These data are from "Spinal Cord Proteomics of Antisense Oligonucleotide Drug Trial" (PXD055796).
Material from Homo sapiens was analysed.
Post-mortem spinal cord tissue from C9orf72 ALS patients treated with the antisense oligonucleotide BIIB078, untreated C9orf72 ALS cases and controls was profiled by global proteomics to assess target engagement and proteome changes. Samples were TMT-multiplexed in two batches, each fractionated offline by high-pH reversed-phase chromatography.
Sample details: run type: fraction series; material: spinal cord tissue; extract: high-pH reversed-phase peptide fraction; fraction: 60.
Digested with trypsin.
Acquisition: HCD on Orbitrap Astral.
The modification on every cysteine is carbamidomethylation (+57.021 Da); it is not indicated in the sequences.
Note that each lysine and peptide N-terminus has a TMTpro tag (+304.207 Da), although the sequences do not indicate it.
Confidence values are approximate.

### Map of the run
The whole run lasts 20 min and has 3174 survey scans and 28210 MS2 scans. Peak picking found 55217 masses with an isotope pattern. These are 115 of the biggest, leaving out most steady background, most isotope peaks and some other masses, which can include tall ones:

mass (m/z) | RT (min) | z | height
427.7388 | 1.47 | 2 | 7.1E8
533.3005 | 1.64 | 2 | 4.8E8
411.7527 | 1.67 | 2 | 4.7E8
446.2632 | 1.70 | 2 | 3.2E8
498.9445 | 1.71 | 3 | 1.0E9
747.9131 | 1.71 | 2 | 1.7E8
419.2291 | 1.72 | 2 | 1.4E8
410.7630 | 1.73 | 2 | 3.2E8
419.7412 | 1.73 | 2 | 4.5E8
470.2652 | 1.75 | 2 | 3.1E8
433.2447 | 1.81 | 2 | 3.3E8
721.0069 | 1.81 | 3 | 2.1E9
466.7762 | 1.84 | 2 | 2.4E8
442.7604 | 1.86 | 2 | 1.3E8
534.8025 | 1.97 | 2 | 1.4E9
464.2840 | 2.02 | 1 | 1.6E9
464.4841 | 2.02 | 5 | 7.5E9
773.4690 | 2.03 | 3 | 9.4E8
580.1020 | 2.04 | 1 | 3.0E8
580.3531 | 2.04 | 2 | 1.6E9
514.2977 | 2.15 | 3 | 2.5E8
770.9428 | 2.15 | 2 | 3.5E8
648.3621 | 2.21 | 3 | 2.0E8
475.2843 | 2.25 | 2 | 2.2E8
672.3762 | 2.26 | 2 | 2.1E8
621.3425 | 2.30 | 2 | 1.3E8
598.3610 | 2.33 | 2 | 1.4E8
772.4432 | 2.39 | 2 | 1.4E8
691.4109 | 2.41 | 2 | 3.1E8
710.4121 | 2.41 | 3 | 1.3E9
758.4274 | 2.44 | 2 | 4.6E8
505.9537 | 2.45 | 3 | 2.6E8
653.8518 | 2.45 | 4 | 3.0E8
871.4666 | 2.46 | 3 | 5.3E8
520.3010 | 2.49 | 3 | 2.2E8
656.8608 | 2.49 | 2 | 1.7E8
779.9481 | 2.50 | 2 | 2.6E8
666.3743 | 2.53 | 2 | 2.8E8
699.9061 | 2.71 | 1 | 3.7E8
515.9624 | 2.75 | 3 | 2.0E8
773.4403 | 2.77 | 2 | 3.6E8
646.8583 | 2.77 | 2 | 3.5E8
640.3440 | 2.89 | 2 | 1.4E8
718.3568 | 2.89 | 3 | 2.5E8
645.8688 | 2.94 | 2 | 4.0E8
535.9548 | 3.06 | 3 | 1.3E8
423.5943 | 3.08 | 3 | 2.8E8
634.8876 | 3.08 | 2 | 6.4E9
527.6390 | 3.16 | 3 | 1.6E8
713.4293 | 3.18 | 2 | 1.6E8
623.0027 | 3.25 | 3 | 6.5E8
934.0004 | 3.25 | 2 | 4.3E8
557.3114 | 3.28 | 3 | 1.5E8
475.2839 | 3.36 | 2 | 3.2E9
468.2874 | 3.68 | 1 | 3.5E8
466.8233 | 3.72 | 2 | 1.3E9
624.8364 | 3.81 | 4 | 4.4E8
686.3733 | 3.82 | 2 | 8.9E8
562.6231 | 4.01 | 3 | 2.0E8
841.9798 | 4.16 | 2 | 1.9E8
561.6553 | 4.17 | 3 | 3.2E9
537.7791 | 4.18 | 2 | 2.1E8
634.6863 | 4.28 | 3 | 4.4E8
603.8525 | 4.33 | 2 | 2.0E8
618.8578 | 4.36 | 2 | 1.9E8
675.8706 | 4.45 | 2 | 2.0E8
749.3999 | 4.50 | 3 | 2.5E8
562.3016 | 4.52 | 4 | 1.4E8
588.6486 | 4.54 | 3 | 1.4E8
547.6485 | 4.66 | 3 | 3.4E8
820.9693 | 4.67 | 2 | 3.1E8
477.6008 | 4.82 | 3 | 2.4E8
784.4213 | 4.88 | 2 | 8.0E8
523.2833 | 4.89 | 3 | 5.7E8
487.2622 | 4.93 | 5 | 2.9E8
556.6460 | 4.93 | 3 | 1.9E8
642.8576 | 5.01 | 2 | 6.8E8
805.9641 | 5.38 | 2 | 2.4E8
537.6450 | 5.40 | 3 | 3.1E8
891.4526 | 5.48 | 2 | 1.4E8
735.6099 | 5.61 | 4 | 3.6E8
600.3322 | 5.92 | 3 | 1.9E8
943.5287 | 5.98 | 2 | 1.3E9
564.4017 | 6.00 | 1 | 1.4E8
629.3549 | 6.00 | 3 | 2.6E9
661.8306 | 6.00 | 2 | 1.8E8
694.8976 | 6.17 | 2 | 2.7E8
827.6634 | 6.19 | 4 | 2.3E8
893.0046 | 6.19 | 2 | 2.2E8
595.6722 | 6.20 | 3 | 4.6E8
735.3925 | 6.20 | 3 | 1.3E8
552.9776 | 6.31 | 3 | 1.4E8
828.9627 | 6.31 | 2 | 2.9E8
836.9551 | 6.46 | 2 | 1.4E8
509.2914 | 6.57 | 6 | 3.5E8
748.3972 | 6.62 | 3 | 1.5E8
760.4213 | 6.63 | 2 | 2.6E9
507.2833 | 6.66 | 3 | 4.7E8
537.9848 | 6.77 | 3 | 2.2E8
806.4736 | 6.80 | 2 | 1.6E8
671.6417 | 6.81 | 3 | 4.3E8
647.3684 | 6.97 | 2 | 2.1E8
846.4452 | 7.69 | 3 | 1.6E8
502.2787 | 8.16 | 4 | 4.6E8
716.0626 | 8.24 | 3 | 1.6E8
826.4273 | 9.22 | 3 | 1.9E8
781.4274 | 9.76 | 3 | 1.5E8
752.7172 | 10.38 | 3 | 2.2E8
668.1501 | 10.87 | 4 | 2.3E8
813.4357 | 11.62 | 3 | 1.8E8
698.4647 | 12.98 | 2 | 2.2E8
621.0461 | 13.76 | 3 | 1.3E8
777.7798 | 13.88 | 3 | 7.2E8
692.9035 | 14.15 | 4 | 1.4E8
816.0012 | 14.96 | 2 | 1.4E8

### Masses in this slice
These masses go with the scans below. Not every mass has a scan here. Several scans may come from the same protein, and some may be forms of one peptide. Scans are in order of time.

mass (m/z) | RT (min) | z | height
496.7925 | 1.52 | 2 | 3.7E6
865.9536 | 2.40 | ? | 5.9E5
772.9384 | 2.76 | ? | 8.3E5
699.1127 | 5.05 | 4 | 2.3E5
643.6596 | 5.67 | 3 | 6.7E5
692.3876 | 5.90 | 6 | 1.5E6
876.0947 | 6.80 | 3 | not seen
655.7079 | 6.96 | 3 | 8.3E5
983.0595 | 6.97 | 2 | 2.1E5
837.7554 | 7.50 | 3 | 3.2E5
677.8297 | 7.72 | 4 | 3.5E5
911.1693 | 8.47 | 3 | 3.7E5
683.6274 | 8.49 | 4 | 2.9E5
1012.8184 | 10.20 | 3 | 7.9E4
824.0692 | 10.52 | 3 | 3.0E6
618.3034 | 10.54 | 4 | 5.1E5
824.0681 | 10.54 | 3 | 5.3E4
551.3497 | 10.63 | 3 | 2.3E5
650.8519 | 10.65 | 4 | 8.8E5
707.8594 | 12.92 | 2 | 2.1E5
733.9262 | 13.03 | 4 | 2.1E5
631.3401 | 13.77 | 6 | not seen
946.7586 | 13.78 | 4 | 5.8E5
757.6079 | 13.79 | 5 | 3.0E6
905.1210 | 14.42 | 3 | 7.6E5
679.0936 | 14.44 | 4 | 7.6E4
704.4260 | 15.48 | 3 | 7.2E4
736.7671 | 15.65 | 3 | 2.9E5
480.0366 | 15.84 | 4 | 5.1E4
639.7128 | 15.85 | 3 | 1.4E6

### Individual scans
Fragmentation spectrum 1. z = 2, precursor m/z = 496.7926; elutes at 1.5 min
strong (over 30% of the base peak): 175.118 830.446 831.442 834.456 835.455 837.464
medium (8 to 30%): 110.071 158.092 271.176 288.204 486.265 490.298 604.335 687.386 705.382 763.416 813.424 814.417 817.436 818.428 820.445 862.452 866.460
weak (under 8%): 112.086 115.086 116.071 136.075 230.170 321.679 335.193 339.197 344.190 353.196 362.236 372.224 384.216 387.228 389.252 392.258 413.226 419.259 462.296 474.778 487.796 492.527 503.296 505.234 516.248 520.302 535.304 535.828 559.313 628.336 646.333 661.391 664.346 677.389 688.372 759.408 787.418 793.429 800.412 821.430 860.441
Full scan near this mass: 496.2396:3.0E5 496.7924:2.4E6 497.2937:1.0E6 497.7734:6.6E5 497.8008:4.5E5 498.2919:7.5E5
ID: no peptide assigned

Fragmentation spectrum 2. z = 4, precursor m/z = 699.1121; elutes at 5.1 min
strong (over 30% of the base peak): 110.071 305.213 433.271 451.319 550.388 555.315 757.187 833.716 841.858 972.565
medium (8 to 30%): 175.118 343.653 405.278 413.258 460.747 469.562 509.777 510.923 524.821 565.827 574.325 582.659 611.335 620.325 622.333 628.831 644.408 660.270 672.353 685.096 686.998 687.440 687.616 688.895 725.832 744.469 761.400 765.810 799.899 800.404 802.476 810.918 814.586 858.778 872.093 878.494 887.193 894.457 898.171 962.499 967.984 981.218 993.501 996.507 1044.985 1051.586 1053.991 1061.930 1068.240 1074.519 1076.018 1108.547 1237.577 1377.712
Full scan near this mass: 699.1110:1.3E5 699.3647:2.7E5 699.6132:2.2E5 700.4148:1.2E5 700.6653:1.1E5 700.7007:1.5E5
ID: QPLTVEHM(+15.99)YEDISQDHVK
Probability correct: 0.99
Close rivals: none in contention
From: Ubiquitin-like-conjugating enzyme ATG3 (ATG3, Q9NT62)
Annotated peaks: [(451.319, "y1"), (550.388, "y2"), (687.440, "y3"), (802.476, "y4"), (565.827, "y7²⁺"), (1076.018, "y15²⁺"), (433.271, "b1"), (972.565, "b6"), (555.315, "b7²⁺"), (628.831, "b8²⁺"), (1053.991, "b15²⁺"), (620.325, "b8-NH3²⁺"), (1044.985, "b15-H2O²⁺"), (405.278, "a1"), (110.071, "imm H"), (305.213, "intact tag")]

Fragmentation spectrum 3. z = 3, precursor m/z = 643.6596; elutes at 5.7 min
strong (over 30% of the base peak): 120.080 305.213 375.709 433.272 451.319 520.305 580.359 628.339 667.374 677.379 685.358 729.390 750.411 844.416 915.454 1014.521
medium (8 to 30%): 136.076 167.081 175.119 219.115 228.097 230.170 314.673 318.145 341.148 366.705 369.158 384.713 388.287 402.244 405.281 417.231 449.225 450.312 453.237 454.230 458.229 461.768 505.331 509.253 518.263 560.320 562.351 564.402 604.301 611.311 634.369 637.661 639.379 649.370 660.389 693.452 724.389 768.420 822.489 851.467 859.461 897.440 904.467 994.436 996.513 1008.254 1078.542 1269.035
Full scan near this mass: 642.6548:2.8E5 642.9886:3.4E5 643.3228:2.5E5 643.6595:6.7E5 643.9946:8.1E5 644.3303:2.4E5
ID: QSFTM(+15.99)VADTPENLR
Probability correct: 0.99
Close rivals: none in contention
From: LIM and SH3 domain protein 1 (LASP1, Q14847)
Annotated peaks: [(175.119, "y1"), (402.244, "y3"), (628.339, "y5"), (314.673, "y5²⁺"), (729.390, "y6"), (844.416, "y7"), (458.229, "y8²⁺"), (433.272, "b1"), (520.305, "b2"), (667.374, "b3"), (768.420, "b4"), (915.454, "b5"), (1014.521, "b6"), (611.311, "y5-NH3"), (449.225, "y8-H2O²⁺"), (750.411, "b4-H2O"), (897.440, "b5-H2O"), (996.513, "b6-H2O"), (405.281, "a1"), (639.379, "a3"), (637.661, "prec-H2O³⁺"), (318.145, "internal M(+15.99)VA"), (454.230, "internal PENL"), (120.080, "imm F"), (305.213, "intact tag")]

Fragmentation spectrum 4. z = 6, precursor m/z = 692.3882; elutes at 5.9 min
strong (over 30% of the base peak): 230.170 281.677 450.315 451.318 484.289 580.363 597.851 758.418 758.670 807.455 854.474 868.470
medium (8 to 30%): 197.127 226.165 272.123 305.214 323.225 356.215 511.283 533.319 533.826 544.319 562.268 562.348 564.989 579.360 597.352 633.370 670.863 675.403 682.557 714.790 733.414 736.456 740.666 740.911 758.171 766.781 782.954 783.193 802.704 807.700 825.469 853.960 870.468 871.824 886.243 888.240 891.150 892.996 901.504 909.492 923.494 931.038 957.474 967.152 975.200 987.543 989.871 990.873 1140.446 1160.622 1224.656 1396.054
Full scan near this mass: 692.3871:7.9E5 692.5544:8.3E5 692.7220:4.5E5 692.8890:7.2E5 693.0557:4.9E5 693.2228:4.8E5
ID: unknown

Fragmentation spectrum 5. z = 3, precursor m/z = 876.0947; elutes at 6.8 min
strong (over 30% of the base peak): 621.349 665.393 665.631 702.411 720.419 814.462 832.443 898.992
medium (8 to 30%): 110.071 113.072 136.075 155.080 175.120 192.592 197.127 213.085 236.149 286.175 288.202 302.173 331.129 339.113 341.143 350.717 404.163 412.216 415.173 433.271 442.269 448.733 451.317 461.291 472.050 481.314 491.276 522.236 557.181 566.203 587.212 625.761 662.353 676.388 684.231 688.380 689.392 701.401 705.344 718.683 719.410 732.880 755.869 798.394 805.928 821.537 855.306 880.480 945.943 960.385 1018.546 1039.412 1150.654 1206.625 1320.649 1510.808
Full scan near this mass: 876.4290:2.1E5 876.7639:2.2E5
ID: QTSVPDQMDNTSSVCSSPLIR
Probability correct: 0.90
Close rivals: none in contention
From: Sorting nexin-16 (SNX16, P57768)
Annotated peaks: [(175.120, "y1"), (288.202, "y2"), (832.443, "y7"), (1018.546, "y9"), (1206.625, "y11"), (1320.649, "y12"), (433.271, "b1"), (621.349, "b3"), (720.419, "b4"), (481.314, "y4-NH3"), (702.411, "b4-H2O"), (341.143, "internal PDQ"), (587.212, "internal PDQMD")]

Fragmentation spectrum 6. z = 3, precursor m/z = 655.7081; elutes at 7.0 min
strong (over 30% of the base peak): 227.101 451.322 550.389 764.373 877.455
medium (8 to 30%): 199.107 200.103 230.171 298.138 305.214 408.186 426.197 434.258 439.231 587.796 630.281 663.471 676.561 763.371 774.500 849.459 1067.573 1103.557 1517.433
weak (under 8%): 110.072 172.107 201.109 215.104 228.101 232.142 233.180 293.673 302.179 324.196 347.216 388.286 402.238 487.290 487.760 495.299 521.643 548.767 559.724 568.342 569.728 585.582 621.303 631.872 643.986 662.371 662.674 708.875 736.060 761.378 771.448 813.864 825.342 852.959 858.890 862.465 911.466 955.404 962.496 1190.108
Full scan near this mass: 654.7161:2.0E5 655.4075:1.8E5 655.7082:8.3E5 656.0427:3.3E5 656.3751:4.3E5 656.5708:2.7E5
ID: EASGDLPEAQIVK
Probability correct: 0.99
Close rivals: none in contention
From: Nuclear pore complex protein Nup98-Nup96 (NUP98, P52948)
Annotated peaks: [(451.322, "y1"), (550.389, "y2"), (663.471, "y3"), (434.258, "b1"), (764.373, "b5"), (877.455, "b6"), (1103.557, "b8"), (774.500, "y4-NH3"), (487.290, "b2-H2O"), (849.459, "a6"), (172.107, "internal AQ-CO"), (199.107, "internal PE-CO"), (200.103, "internal AQ"), (227.101, "internal PE"), (298.138, "internal PEA"), (426.197, "internal PEAQ"), (305.214, "intact tag")]

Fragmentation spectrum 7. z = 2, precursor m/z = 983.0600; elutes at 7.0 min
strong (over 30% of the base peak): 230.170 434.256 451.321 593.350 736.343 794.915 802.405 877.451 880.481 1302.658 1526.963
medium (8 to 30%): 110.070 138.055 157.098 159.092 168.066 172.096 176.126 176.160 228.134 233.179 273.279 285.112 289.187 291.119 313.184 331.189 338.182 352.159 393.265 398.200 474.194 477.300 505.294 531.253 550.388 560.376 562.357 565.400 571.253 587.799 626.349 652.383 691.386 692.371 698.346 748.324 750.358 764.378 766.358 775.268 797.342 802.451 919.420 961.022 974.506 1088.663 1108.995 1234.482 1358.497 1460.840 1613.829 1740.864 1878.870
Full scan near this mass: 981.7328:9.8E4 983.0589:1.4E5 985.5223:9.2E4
Same neutral mass as scan 6, at another charge and at about the same time. Shared peaks include that scan's b1, b5, b6, y1 and y2.
ID: EASGDLPEAQIVK
Probability correct: 0.99
Close rivals: none in contention
From: Nuclear pore complex protein Nup98-Nup96 (NUP98, P52948)
Annotated peaks: [(451.321, "y1"), (550.388, "y2"), (1088.663, "y7"), (1460.840, "y11"), (434.256, "b1"), (505.294, "b2"), (764.378, "b5"), (877.451, "b6"), (974.506, "b7"), (1302.658, "b10"), (477.300, "a2"), (313.184, "internal AQI")]

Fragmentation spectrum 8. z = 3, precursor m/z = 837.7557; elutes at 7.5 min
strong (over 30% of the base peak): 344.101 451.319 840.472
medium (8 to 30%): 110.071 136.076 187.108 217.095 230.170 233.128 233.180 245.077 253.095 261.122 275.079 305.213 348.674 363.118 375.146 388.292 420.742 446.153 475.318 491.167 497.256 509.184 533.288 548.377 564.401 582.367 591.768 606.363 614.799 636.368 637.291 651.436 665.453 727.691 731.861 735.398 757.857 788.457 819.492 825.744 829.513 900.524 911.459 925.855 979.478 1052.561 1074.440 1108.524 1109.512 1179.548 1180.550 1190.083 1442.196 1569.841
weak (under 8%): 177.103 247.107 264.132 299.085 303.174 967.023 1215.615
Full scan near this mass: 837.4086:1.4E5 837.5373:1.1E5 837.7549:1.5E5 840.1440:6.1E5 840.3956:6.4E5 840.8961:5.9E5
ID: GIMEEDEACGRQ(+0.98)YTLK picked at isotope +2
Probability correct: 0.85
Close rivals: none in contention
From: Junction plakoglobin (JUP, P14923)
Annotated peaks: [(451.319, "y1"), (564.401, "y2"), (665.453, "y3"), (475.318, "b2"), (606.363, "b3"), (735.398, "b4"), (979.478, "b6"), (1108.524, "b7"), (1179.548, "b8"), (136.076, "imm Y"), (305.213, "intact tag"), (1180.550, "b8+i")]

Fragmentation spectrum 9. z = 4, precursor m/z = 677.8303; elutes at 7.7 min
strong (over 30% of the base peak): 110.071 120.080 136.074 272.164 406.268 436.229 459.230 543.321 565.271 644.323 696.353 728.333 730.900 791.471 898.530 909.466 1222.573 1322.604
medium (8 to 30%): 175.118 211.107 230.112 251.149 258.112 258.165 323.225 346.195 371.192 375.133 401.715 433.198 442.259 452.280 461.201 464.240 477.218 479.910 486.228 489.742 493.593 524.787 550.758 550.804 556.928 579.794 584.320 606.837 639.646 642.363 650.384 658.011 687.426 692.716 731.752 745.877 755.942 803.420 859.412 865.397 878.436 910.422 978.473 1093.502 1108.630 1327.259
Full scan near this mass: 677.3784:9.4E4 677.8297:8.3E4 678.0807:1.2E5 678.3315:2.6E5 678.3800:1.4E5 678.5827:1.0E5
ID: THMQDLQEVTQDLHYENFR
Probability correct: 0.99
Close rivals: none in contention
From: Septin-2 (SEPTIN2, Q15019)
Annotated peaks: [(175.118, "y1"), (436.229, "y3"), (565.271, "y4"), (728.333, "y5"), (865.397, "y6"), (433.198, "y6²⁺"), (978.473, "y7"), (489.742, "y7²⁺"), (1093.502, "y8"), (1322.604, "y10"), (406.268, "b1"), (543.321, "b2"), (272.164, "b2²⁺"), (401.715, "b4²⁺"), (459.230, "b5²⁺"), (579.794, "b7²⁺"), (644.323, "b8²⁺"), (230.112, "internal TQ"), (251.149, "internal LH"), (371.192, "internal LQE"), (375.133, "internal MQD"), (110.071, "imm H"), (120.080, "imm F"), (136.074, "imm Y")]

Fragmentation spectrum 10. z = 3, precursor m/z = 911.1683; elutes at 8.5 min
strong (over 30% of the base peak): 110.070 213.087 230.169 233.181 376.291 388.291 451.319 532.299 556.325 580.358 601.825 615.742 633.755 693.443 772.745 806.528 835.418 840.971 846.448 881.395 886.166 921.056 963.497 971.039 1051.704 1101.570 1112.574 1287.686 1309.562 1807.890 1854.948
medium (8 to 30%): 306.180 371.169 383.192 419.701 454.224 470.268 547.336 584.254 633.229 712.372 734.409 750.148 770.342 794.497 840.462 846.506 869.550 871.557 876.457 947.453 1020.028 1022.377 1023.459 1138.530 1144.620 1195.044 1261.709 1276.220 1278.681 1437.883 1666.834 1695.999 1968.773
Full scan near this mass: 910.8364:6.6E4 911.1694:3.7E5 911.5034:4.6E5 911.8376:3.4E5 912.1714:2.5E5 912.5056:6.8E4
ID: VEN(+0.98)EDMNKDQILLEK
Probability correct: 0.30
Close rivals: none in contention
From: Septin-2 (SEPTIN2, Q15019), if the peptide is right
Annotated peaks: [(451.319, "y1"), (580.358, "y2"), (693.443, "y3"), (806.528, "y4"), (1023.459, "b6"), (963.497, "b11²⁺"), (1020.028, "b12²⁺"), (846.506, "y9-NH3²⁺"), (1666.834, "b9-H2O"), (376.291, "a1")]

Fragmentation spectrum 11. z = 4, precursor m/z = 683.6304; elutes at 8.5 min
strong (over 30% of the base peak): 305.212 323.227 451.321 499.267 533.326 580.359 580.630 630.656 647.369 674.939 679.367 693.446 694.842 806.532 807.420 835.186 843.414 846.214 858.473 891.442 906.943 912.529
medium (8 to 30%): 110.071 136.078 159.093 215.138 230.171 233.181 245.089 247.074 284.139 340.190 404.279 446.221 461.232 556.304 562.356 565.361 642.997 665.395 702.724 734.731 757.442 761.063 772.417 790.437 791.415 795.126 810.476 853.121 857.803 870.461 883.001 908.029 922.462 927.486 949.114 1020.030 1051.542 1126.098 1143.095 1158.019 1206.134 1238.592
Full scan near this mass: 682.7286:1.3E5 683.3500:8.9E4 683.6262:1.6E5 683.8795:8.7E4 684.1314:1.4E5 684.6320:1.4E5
ID: VENEDMN(+0.98)KDQILLEK
Probability correct: 0.75
Close rivals: VENEDMNKDQ(+0.98)ILLEK (confidence 0.20)
Localization is not certain.
From: Septin-2 (SEPTIN2, Q15019)
Annotated peaks for the first candidate: [(451.321, "y1"), (580.359, "y2"), (693.446, "y3"), (806.532, "y4"), (404.279, "b1"), (533.326, "b2"), (647.369, "b3"), (891.442, "b5"), (906.943, "b10²⁺"), (1020.030, "b12²⁺"), (562.356, "y2-H2O"), (912.529, "y10-NH3²⁺"), (679.367, "prec-NH3⁴⁺"), (305.212, "intact tag")]

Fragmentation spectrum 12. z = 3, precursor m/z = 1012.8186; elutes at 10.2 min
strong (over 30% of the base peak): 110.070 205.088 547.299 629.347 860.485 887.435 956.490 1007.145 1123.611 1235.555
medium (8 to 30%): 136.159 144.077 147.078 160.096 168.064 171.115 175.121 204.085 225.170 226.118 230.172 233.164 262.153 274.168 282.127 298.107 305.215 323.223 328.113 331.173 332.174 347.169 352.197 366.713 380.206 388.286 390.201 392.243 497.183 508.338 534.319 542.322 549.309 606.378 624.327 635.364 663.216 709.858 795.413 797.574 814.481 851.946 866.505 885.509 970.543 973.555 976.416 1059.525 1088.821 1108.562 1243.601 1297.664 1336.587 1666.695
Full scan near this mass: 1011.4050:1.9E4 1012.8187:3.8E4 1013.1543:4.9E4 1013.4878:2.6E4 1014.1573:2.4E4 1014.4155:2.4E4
ID: TQTPQLHFLDTDDEVSPTSWGDSR
Probability correct: 0.90
Close rivals: none in contention
From: Telomerase-binding protein EST1A (SMG6, Q86US8)
Annotated peaks: [(175.121, "y1"), (262.153, "y2"), (1666.695, "y15"), (534.319, "b2"), (635.364, "b3"), (860.485, "b5"), (973.555, "b6"), (629.347, "b8²⁺"), (547.299, "b7-NH3²⁺"), (1007.145, "prec-NH3³⁺"), (110.070, "imm H"), (305.215, "intact tag")]

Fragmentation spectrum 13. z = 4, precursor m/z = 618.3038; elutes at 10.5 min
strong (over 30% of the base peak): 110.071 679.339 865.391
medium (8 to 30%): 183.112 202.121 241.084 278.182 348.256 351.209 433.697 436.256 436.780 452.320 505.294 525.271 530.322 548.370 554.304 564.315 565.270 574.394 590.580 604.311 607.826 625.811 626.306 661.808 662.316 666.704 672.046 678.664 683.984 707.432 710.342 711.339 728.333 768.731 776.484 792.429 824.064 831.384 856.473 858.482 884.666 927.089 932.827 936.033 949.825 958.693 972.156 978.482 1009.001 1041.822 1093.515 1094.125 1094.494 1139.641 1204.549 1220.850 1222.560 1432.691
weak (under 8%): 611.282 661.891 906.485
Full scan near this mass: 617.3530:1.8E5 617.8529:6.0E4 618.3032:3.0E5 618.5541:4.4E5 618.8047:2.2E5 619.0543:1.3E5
Against scan 9, this peptide measures about 238.11 Da lighter. Shared peaks include that scan's y4, y5, y6, y7 and y8.
ID: MQDLQEVTQDLHYENFR
Probability correct: 0.99
Close rivals: none in contention
From: Septin-2 (SEPTIN2, Q15019)
Annotated peaks: [(565.270, "y4"), (728.333, "y5"), (865.391, "y6"), (978.482, "y7"), (1093.515, "y8"), (611.282, "y9²⁺"), (661.808, "y10²⁺"), (711.339, "y11²⁺"), (436.256, "b1"), (564.315, "b2"), (679.339, "b3"), (792.429, "b4"), (1204.549, "y9-NH3"), (831.384, "y13-NH3²⁺"), (662.316, "b3-NH3"), (1009.001, "b14-H2O²⁺"), (824.064, "prec³⁺"), (110.071, "imm H")]

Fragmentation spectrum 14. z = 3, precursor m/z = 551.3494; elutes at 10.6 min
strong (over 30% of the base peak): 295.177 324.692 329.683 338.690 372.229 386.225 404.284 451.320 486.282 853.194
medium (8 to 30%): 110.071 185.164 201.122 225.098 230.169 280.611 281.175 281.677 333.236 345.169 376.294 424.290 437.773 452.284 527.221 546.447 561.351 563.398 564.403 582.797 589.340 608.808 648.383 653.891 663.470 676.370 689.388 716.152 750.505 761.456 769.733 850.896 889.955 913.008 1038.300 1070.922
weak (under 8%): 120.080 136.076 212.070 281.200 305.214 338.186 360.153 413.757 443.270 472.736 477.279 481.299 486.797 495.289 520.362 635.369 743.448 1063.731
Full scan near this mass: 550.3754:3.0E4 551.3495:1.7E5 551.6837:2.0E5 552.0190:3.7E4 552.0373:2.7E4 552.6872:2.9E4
ID: FHSILSVLK
Probability correct: 0.99
Close rivals: none in contention
From: NAD(P)H-hydrate epimerase (NAXE, Q8NCW5)
Annotated peaks: [(451.320, "y1"), (564.403, "y2"), (663.470, "y3"), (750.505, "y4"), (452.284, "b1"), (589.340, "b2"), (295.177, "b2²⁺"), (676.370, "b3"), (338.690, "b3²⁺"), (495.289, "b6²⁺"), (329.683, "b3-H2O²⁺"), (386.225, "b4-H2O²⁺"), (486.282, "b6-H2O²⁺"), (424.290, "a1"), (561.351, "a2"), (648.383, "a3"), (201.122, "internal SI"), (225.098, "internal HS"), (110.071, "imm H"), (120.080, "imm F"), (305.214, "intact tag")]

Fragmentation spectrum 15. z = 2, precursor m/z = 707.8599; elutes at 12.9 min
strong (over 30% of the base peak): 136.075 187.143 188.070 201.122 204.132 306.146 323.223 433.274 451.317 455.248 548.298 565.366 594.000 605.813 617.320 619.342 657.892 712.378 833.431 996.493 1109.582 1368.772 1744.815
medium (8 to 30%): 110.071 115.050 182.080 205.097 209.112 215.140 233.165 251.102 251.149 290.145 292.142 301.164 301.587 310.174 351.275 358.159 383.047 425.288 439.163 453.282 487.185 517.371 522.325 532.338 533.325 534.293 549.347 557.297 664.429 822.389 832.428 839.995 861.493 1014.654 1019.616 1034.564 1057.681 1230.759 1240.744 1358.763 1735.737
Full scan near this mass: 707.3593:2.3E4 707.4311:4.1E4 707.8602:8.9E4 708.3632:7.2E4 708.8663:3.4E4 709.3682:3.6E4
ID: QDAVDYLTW
Probability correct: 0.99
Close rivals: none in contention
From: U5 small nuclear ribonucleoprotein 200 kDa helicase (SNRNP200, O75643)
Annotated peaks: [(205.097, "y1"), (306.146, "y2"), (433.274, "b1"), (548.298, "b2"), (619.342, "b3"), (833.431, "b5"), (996.493, "b6"), (1109.582, "b7"), (136.075, "imm Y")]

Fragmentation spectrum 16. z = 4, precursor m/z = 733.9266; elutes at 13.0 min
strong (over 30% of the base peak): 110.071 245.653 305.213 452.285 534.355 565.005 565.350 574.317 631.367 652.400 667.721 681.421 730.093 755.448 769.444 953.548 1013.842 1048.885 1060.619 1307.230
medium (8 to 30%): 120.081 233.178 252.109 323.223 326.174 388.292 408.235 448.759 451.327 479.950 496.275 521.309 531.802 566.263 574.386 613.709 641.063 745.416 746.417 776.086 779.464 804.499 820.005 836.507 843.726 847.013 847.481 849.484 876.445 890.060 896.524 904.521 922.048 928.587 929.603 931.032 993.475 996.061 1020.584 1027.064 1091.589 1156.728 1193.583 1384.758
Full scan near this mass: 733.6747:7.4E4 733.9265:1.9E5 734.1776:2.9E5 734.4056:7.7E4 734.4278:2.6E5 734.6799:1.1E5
ID: FISPFGHGLKPLDVAFM(+15.99)K
Probability correct: 0.98
Close rivals: none in contention
From: Septin-2 (SEPTIN2, Q15019)
Annotated peaks: [(451.327, "y1"), (745.416, "y3"), (922.048, "y11²⁺"), (452.285, "b1"), (652.400, "b3"), (896.524, "b5"), (953.548, "b6"), (574.317, "b8²⁺"), (847.013, "b10²⁺"), (565.005, "b10³⁺"), (730.093, "b15³⁺"), (534.355, "y2-CH4SO"), (890.060, "y11-CH4SO²⁺"), (252.109, "internal GHG"), (326.174, "internal PLD"), (496.275, "internal PLDVA"), (110.071, "imm H"), (120.081, "imm F"), (305.213, "intact tag")]

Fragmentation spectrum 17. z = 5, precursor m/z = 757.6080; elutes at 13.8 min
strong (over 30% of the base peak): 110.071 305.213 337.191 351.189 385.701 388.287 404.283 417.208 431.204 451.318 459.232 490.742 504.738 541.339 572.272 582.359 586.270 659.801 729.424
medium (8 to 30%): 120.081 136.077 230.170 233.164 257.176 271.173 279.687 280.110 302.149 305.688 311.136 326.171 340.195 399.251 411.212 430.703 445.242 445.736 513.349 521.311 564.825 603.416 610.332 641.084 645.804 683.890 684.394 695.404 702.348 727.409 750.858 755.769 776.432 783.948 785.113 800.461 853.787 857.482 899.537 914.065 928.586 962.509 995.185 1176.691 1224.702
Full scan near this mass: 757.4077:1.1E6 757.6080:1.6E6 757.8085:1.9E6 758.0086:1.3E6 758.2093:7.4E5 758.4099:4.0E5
ID: VHCCFYFISPFGHGLKPLDVAFMK picked at isotope +1
Probability correct: 0.99
Close rivals: none in contention
From: Septin-2 (SEPTIN2, Q15019)
Annotated peaks: [(451.318, "y1"), (582.359, "y2"), (729.424, "y3"), (800.461, "y4"), (899.537, "y5"), (1224.702, "y8"), (914.065, "y11²⁺"), (755.769, "y15³⁺"), (404.283, "b1"), (541.339, "b2"), (271.173, "b2²⁺"), (351.189, "b3²⁺"), (431.204, "b4²⁺"), (504.738, "b5²⁺"), (586.270, "b6²⁺"), (659.801, "b7²⁺"), (853.787, "b16³⁺"), (995.185, "b20³⁺"), (750.858, "b9-H2O²⁺"), (513.349, "a2"), (302.149, "internal PFG"), (311.136, "internal FY"), (326.171, "internal PLD"), (445.242, "internal FISP"), (603.416, "internal GLK"), (110.071, "imm H"), (120.081, "imm F"), (136.077, "imm Y"), (305.213, "intact tag")]

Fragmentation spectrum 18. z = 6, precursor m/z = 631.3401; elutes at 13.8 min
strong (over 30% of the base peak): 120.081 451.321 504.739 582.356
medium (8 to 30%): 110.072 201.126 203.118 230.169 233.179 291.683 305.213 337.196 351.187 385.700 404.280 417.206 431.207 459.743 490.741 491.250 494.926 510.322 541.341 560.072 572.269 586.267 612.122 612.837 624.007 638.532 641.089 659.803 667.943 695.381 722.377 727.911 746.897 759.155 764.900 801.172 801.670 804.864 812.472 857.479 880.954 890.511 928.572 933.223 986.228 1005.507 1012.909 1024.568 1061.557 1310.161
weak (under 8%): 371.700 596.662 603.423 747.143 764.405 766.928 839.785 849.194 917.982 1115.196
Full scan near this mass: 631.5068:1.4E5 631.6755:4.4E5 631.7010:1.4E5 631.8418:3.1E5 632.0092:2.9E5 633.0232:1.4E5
ID: VHCCFYFISPFGHGLKPLDVAFMK
Probability correct: 0.90
Close rivals: none in contention
From: Septin-2 (SEPTIN2, Q15019)
Annotated peaks: [(451.321, "y1"), (582.356, "y2"), (291.683, "y2²⁺"), (404.280, "b1"), (541.341, "b2"), (351.187, "b3²⁺"), (431.207, "b4²⁺"), (504.739, "b5²⁺"), (586.267, "b6²⁺"), (659.803, "b7²⁺"), (110.072, "imm H"), (120.081, "imm F"), (305.213, "intact tag")]

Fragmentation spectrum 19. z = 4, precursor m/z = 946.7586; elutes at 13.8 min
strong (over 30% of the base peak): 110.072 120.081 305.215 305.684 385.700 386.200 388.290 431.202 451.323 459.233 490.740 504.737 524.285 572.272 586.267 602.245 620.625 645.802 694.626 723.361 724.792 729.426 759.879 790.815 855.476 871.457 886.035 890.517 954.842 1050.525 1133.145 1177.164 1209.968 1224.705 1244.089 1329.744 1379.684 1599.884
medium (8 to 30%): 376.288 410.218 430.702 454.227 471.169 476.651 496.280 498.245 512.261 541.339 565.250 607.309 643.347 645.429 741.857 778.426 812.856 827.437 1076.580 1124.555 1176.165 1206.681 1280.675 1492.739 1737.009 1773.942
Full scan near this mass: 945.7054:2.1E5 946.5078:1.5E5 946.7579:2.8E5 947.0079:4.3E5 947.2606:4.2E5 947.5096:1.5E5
ID: VHCCFYFISPFGHGLKPLDVAFMK picked at isotope +1
Probability correct: 0.90
Close rivals: none in contention
From: Septin-2 (SEPTIN2, Q15019)
Annotated peaks: [(451.323, "y1"), (729.426, "y3"), (1224.705, "y8"), (1133.145, "y15²⁺"), (541.339, "b2"), (431.202, "b4²⁺"), (504.737, "b5²⁺"), (586.267, "b6²⁺"), (1206.681, "y8-H2O"), (376.288, "a1"), (471.169, "internal CFY"), (110.072, "imm H"), (120.081, "imm F"), (305.215, "intact tag")]

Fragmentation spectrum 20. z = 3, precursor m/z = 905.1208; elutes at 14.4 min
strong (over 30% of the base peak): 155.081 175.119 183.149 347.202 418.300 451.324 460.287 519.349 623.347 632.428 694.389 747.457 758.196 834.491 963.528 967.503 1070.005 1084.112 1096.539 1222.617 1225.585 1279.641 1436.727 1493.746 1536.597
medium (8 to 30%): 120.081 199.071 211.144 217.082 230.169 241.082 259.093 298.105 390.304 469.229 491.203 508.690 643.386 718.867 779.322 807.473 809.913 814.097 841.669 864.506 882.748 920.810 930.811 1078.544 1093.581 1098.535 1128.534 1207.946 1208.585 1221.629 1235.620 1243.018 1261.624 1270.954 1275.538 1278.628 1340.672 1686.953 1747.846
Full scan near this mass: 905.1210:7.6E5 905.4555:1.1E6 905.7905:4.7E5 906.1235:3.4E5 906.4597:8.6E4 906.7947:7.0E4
ID: LTLDSEEEGPLEECLAYLTAR
Probability correct: 0.99
Close rivals: none in contention
From: FAD synthase (FLAD1, Q8NFF5)
Annotated peaks: [(175.119, "y1"), (347.202, "y3"), (460.287, "y4"), (623.347, "y5"), (694.389, "y6"), (807.473, "y7"), (967.503, "y8"), (1096.539, "y9"), (1225.585, "y10"), (418.300, "b1"), (519.349, "b2"), (632.428, "b3"), (747.457, "b4"), (834.491, "b5"), (963.528, "b6"), (1221.629, "b8"), (1278.628, "b9"), (1078.544, "y9-H2O"), (390.304, "a1"), (155.081, "internal GP"), (183.149, "internal PL-CO"), (199.071, "internal SE-H2O"), (211.144, "internal PL"), (217.082, "internal SE"), (241.082, "internal EE-H2O"), (259.093, "internal EE"), (469.229, "internal PLEE")]

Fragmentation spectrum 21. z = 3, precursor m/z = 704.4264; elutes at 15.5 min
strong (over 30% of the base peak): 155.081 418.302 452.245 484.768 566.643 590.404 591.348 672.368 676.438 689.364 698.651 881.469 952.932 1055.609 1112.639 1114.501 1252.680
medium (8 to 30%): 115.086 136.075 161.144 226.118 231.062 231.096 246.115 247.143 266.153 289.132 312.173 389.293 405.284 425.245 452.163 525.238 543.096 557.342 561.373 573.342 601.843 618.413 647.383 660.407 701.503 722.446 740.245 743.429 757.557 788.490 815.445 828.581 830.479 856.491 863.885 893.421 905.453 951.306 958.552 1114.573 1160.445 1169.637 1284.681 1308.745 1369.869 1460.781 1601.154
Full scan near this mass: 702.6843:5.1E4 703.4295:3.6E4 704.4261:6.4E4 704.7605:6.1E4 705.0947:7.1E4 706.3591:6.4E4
ID: LIILANGGPQALVQIMR
Probability correct: 0.90
Close rivals: none in contention
From: Junction plakoglobin (JUP, P14923)
Annotated peaks: [(830.479, "y7"), (958.552, "y8"), (1055.609, "y9"), (1112.639, "y10"), (1169.637, "y11"), (418.302, "b1"), (757.557, "b4"), (828.581, "b5"), (289.132, "y2-NH3")]

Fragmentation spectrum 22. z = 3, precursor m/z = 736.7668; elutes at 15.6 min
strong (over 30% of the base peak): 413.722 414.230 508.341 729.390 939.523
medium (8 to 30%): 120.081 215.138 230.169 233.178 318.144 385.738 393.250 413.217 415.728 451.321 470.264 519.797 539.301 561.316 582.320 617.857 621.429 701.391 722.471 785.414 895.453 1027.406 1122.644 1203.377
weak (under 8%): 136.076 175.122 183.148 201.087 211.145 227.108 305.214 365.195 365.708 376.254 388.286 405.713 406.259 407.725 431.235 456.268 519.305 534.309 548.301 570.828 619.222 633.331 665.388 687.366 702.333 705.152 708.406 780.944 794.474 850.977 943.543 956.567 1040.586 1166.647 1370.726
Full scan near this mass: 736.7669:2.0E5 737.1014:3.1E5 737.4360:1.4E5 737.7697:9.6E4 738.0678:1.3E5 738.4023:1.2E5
ID: YNFPLVTLYATLGK
Probability correct: 0.99
Close rivals: none in contention
From: Long-chain-fatty-acid--CoA ligase 4 (ACSL4, O60488)
Annotated peaks: [(451.321, "y1"), (508.341, "y2"), (621.429, "y3"), (722.471, "y4"), (956.567, "y6"), (582.320, "b2"), (729.390, "b3"), (939.523, "b5"), (701.391, "a3"), (120.081, "imm F"), (136.076, "imm Y"), (305.214, "intact tag")]

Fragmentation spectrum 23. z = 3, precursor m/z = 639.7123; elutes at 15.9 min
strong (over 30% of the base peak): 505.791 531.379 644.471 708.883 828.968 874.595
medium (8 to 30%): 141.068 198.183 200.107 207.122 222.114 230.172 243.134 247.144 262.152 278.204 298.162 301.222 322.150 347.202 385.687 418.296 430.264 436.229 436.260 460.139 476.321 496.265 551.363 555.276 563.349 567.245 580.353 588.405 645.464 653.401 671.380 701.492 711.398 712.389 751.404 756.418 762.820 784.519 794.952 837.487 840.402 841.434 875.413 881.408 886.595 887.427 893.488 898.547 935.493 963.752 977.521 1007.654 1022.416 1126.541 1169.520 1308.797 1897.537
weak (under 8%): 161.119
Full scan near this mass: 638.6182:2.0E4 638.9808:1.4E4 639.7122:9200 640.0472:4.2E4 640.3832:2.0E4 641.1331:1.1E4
ID: ILLLEQFFLPHSR
Probability correct: 0.99
Close rivals: none in contention
From: Peroxisomal sarcosine oxidase (PIPOX, Q9P0Z9)
Annotated peaks: [(262.152, "y2"), (200.107, "y3²⁺"), (496.265, "y4"), (756.418, "y6"), (418.296, "b1"), (531.379, "b2"), (644.471, "b3"), (886.595, "b5"), (1308.797, "b8"), (322.150, "internal PHS")]

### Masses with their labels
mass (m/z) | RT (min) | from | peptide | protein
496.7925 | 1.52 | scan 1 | unlabelled | -
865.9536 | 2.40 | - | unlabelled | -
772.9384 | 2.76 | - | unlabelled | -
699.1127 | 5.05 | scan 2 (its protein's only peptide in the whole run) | QPLTVEHM(+15.99)YEDISQDHVK | ATG3 (rests on one peptide)
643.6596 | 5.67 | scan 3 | QSFTM(+15.99)VADTPENLR | LASP1
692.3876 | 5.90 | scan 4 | unlabelled | -
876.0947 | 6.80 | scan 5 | QTSVPDQMDNTSSVCSSPLIR | SNX16
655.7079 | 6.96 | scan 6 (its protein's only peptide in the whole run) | EASGDLPEAQIVK | NUP98 (rests on one peptide)
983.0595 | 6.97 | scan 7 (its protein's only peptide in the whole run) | EASGDLPEAQIVK | NUP98 (rests on one peptide)
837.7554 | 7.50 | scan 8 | GIMEEDEACGRQ(+0.98)YTLK picked at isotope +2 | JUP
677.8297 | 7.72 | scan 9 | THMQDLQEVTQDLHYENFR | SEPTIN2
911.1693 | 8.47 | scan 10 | VEN(+0.98)EDMNKDQILLEK (only a guess) | SEPTIN2, if the peptide is right
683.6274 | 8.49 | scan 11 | VENEDMN(+0.98)KDQILLEK (site uncertain) | SEPTIN2
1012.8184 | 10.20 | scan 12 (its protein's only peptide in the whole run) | TQTPQLHFLDTDDEVSPTSWGDSR | SMG6 (rests on one peptide)
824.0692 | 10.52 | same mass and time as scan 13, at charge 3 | MQDLQEVTQDLHYENFR | SEPTIN2
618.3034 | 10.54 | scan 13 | MQDLQEVTQDLHYENFR | SEPTIN2
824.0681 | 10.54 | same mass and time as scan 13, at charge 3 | MQDLQEVTQDLHYENFR | SEPTIN2
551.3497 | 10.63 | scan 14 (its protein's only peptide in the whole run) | FHSILSVLK | NAXE (rests on one peptide)
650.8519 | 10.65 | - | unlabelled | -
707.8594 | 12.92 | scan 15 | QDAVDYLTW | SNRNP200
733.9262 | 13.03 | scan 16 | FISPFGHGLKPLDVAFM(+15.99)K | SEPTIN2
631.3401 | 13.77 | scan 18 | VHCCFYFISPFGHGLKPLDVAFMK | SEPTIN2
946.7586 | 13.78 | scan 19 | VHCCFYFISPFGHGLKPLDVAFMK picked at isotope +1 | SEPTIN2
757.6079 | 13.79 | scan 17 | VHCCFYFISPFGHGLKPLDVAFMK picked at isotope +1 | SEPTIN2
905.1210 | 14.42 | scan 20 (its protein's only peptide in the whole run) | LTLDSEEEGPLEECLAYLTAR | FLAD1 (rests on one peptide)
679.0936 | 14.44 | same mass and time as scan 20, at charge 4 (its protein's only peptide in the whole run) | LTLDSEEEGPLEECLAYLTAR | FLAD1 (rests on one peptide)
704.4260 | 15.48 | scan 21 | LIILANGGPQALVQIMR | JUP
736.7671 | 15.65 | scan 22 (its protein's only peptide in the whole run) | YNFPLVTLYATLGK | ACSL4 (rests on one peptide)
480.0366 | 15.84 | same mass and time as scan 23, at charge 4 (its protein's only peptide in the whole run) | ILLLEQFFLPHSR | PIPOX (rests on one peptide)
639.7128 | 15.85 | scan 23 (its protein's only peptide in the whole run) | ILLLEQFFLPHSR | PIPOX (rests on one peptide)

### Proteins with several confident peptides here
- Scans 8 and 21: 2 peptides of Junction plakoglobin (JUP, P14923). These scans cover residues 41-56 and 304-320 of its 745 residues.
- Scans 9, 11, 13, 16, 17, 18 and 19: 5 peptides of Septin-2 (SEPTIN2, Q15019). These scans cover residues 146-169, 282-300 and 311-325 of its 361 residues. Scan 10 may belong here too.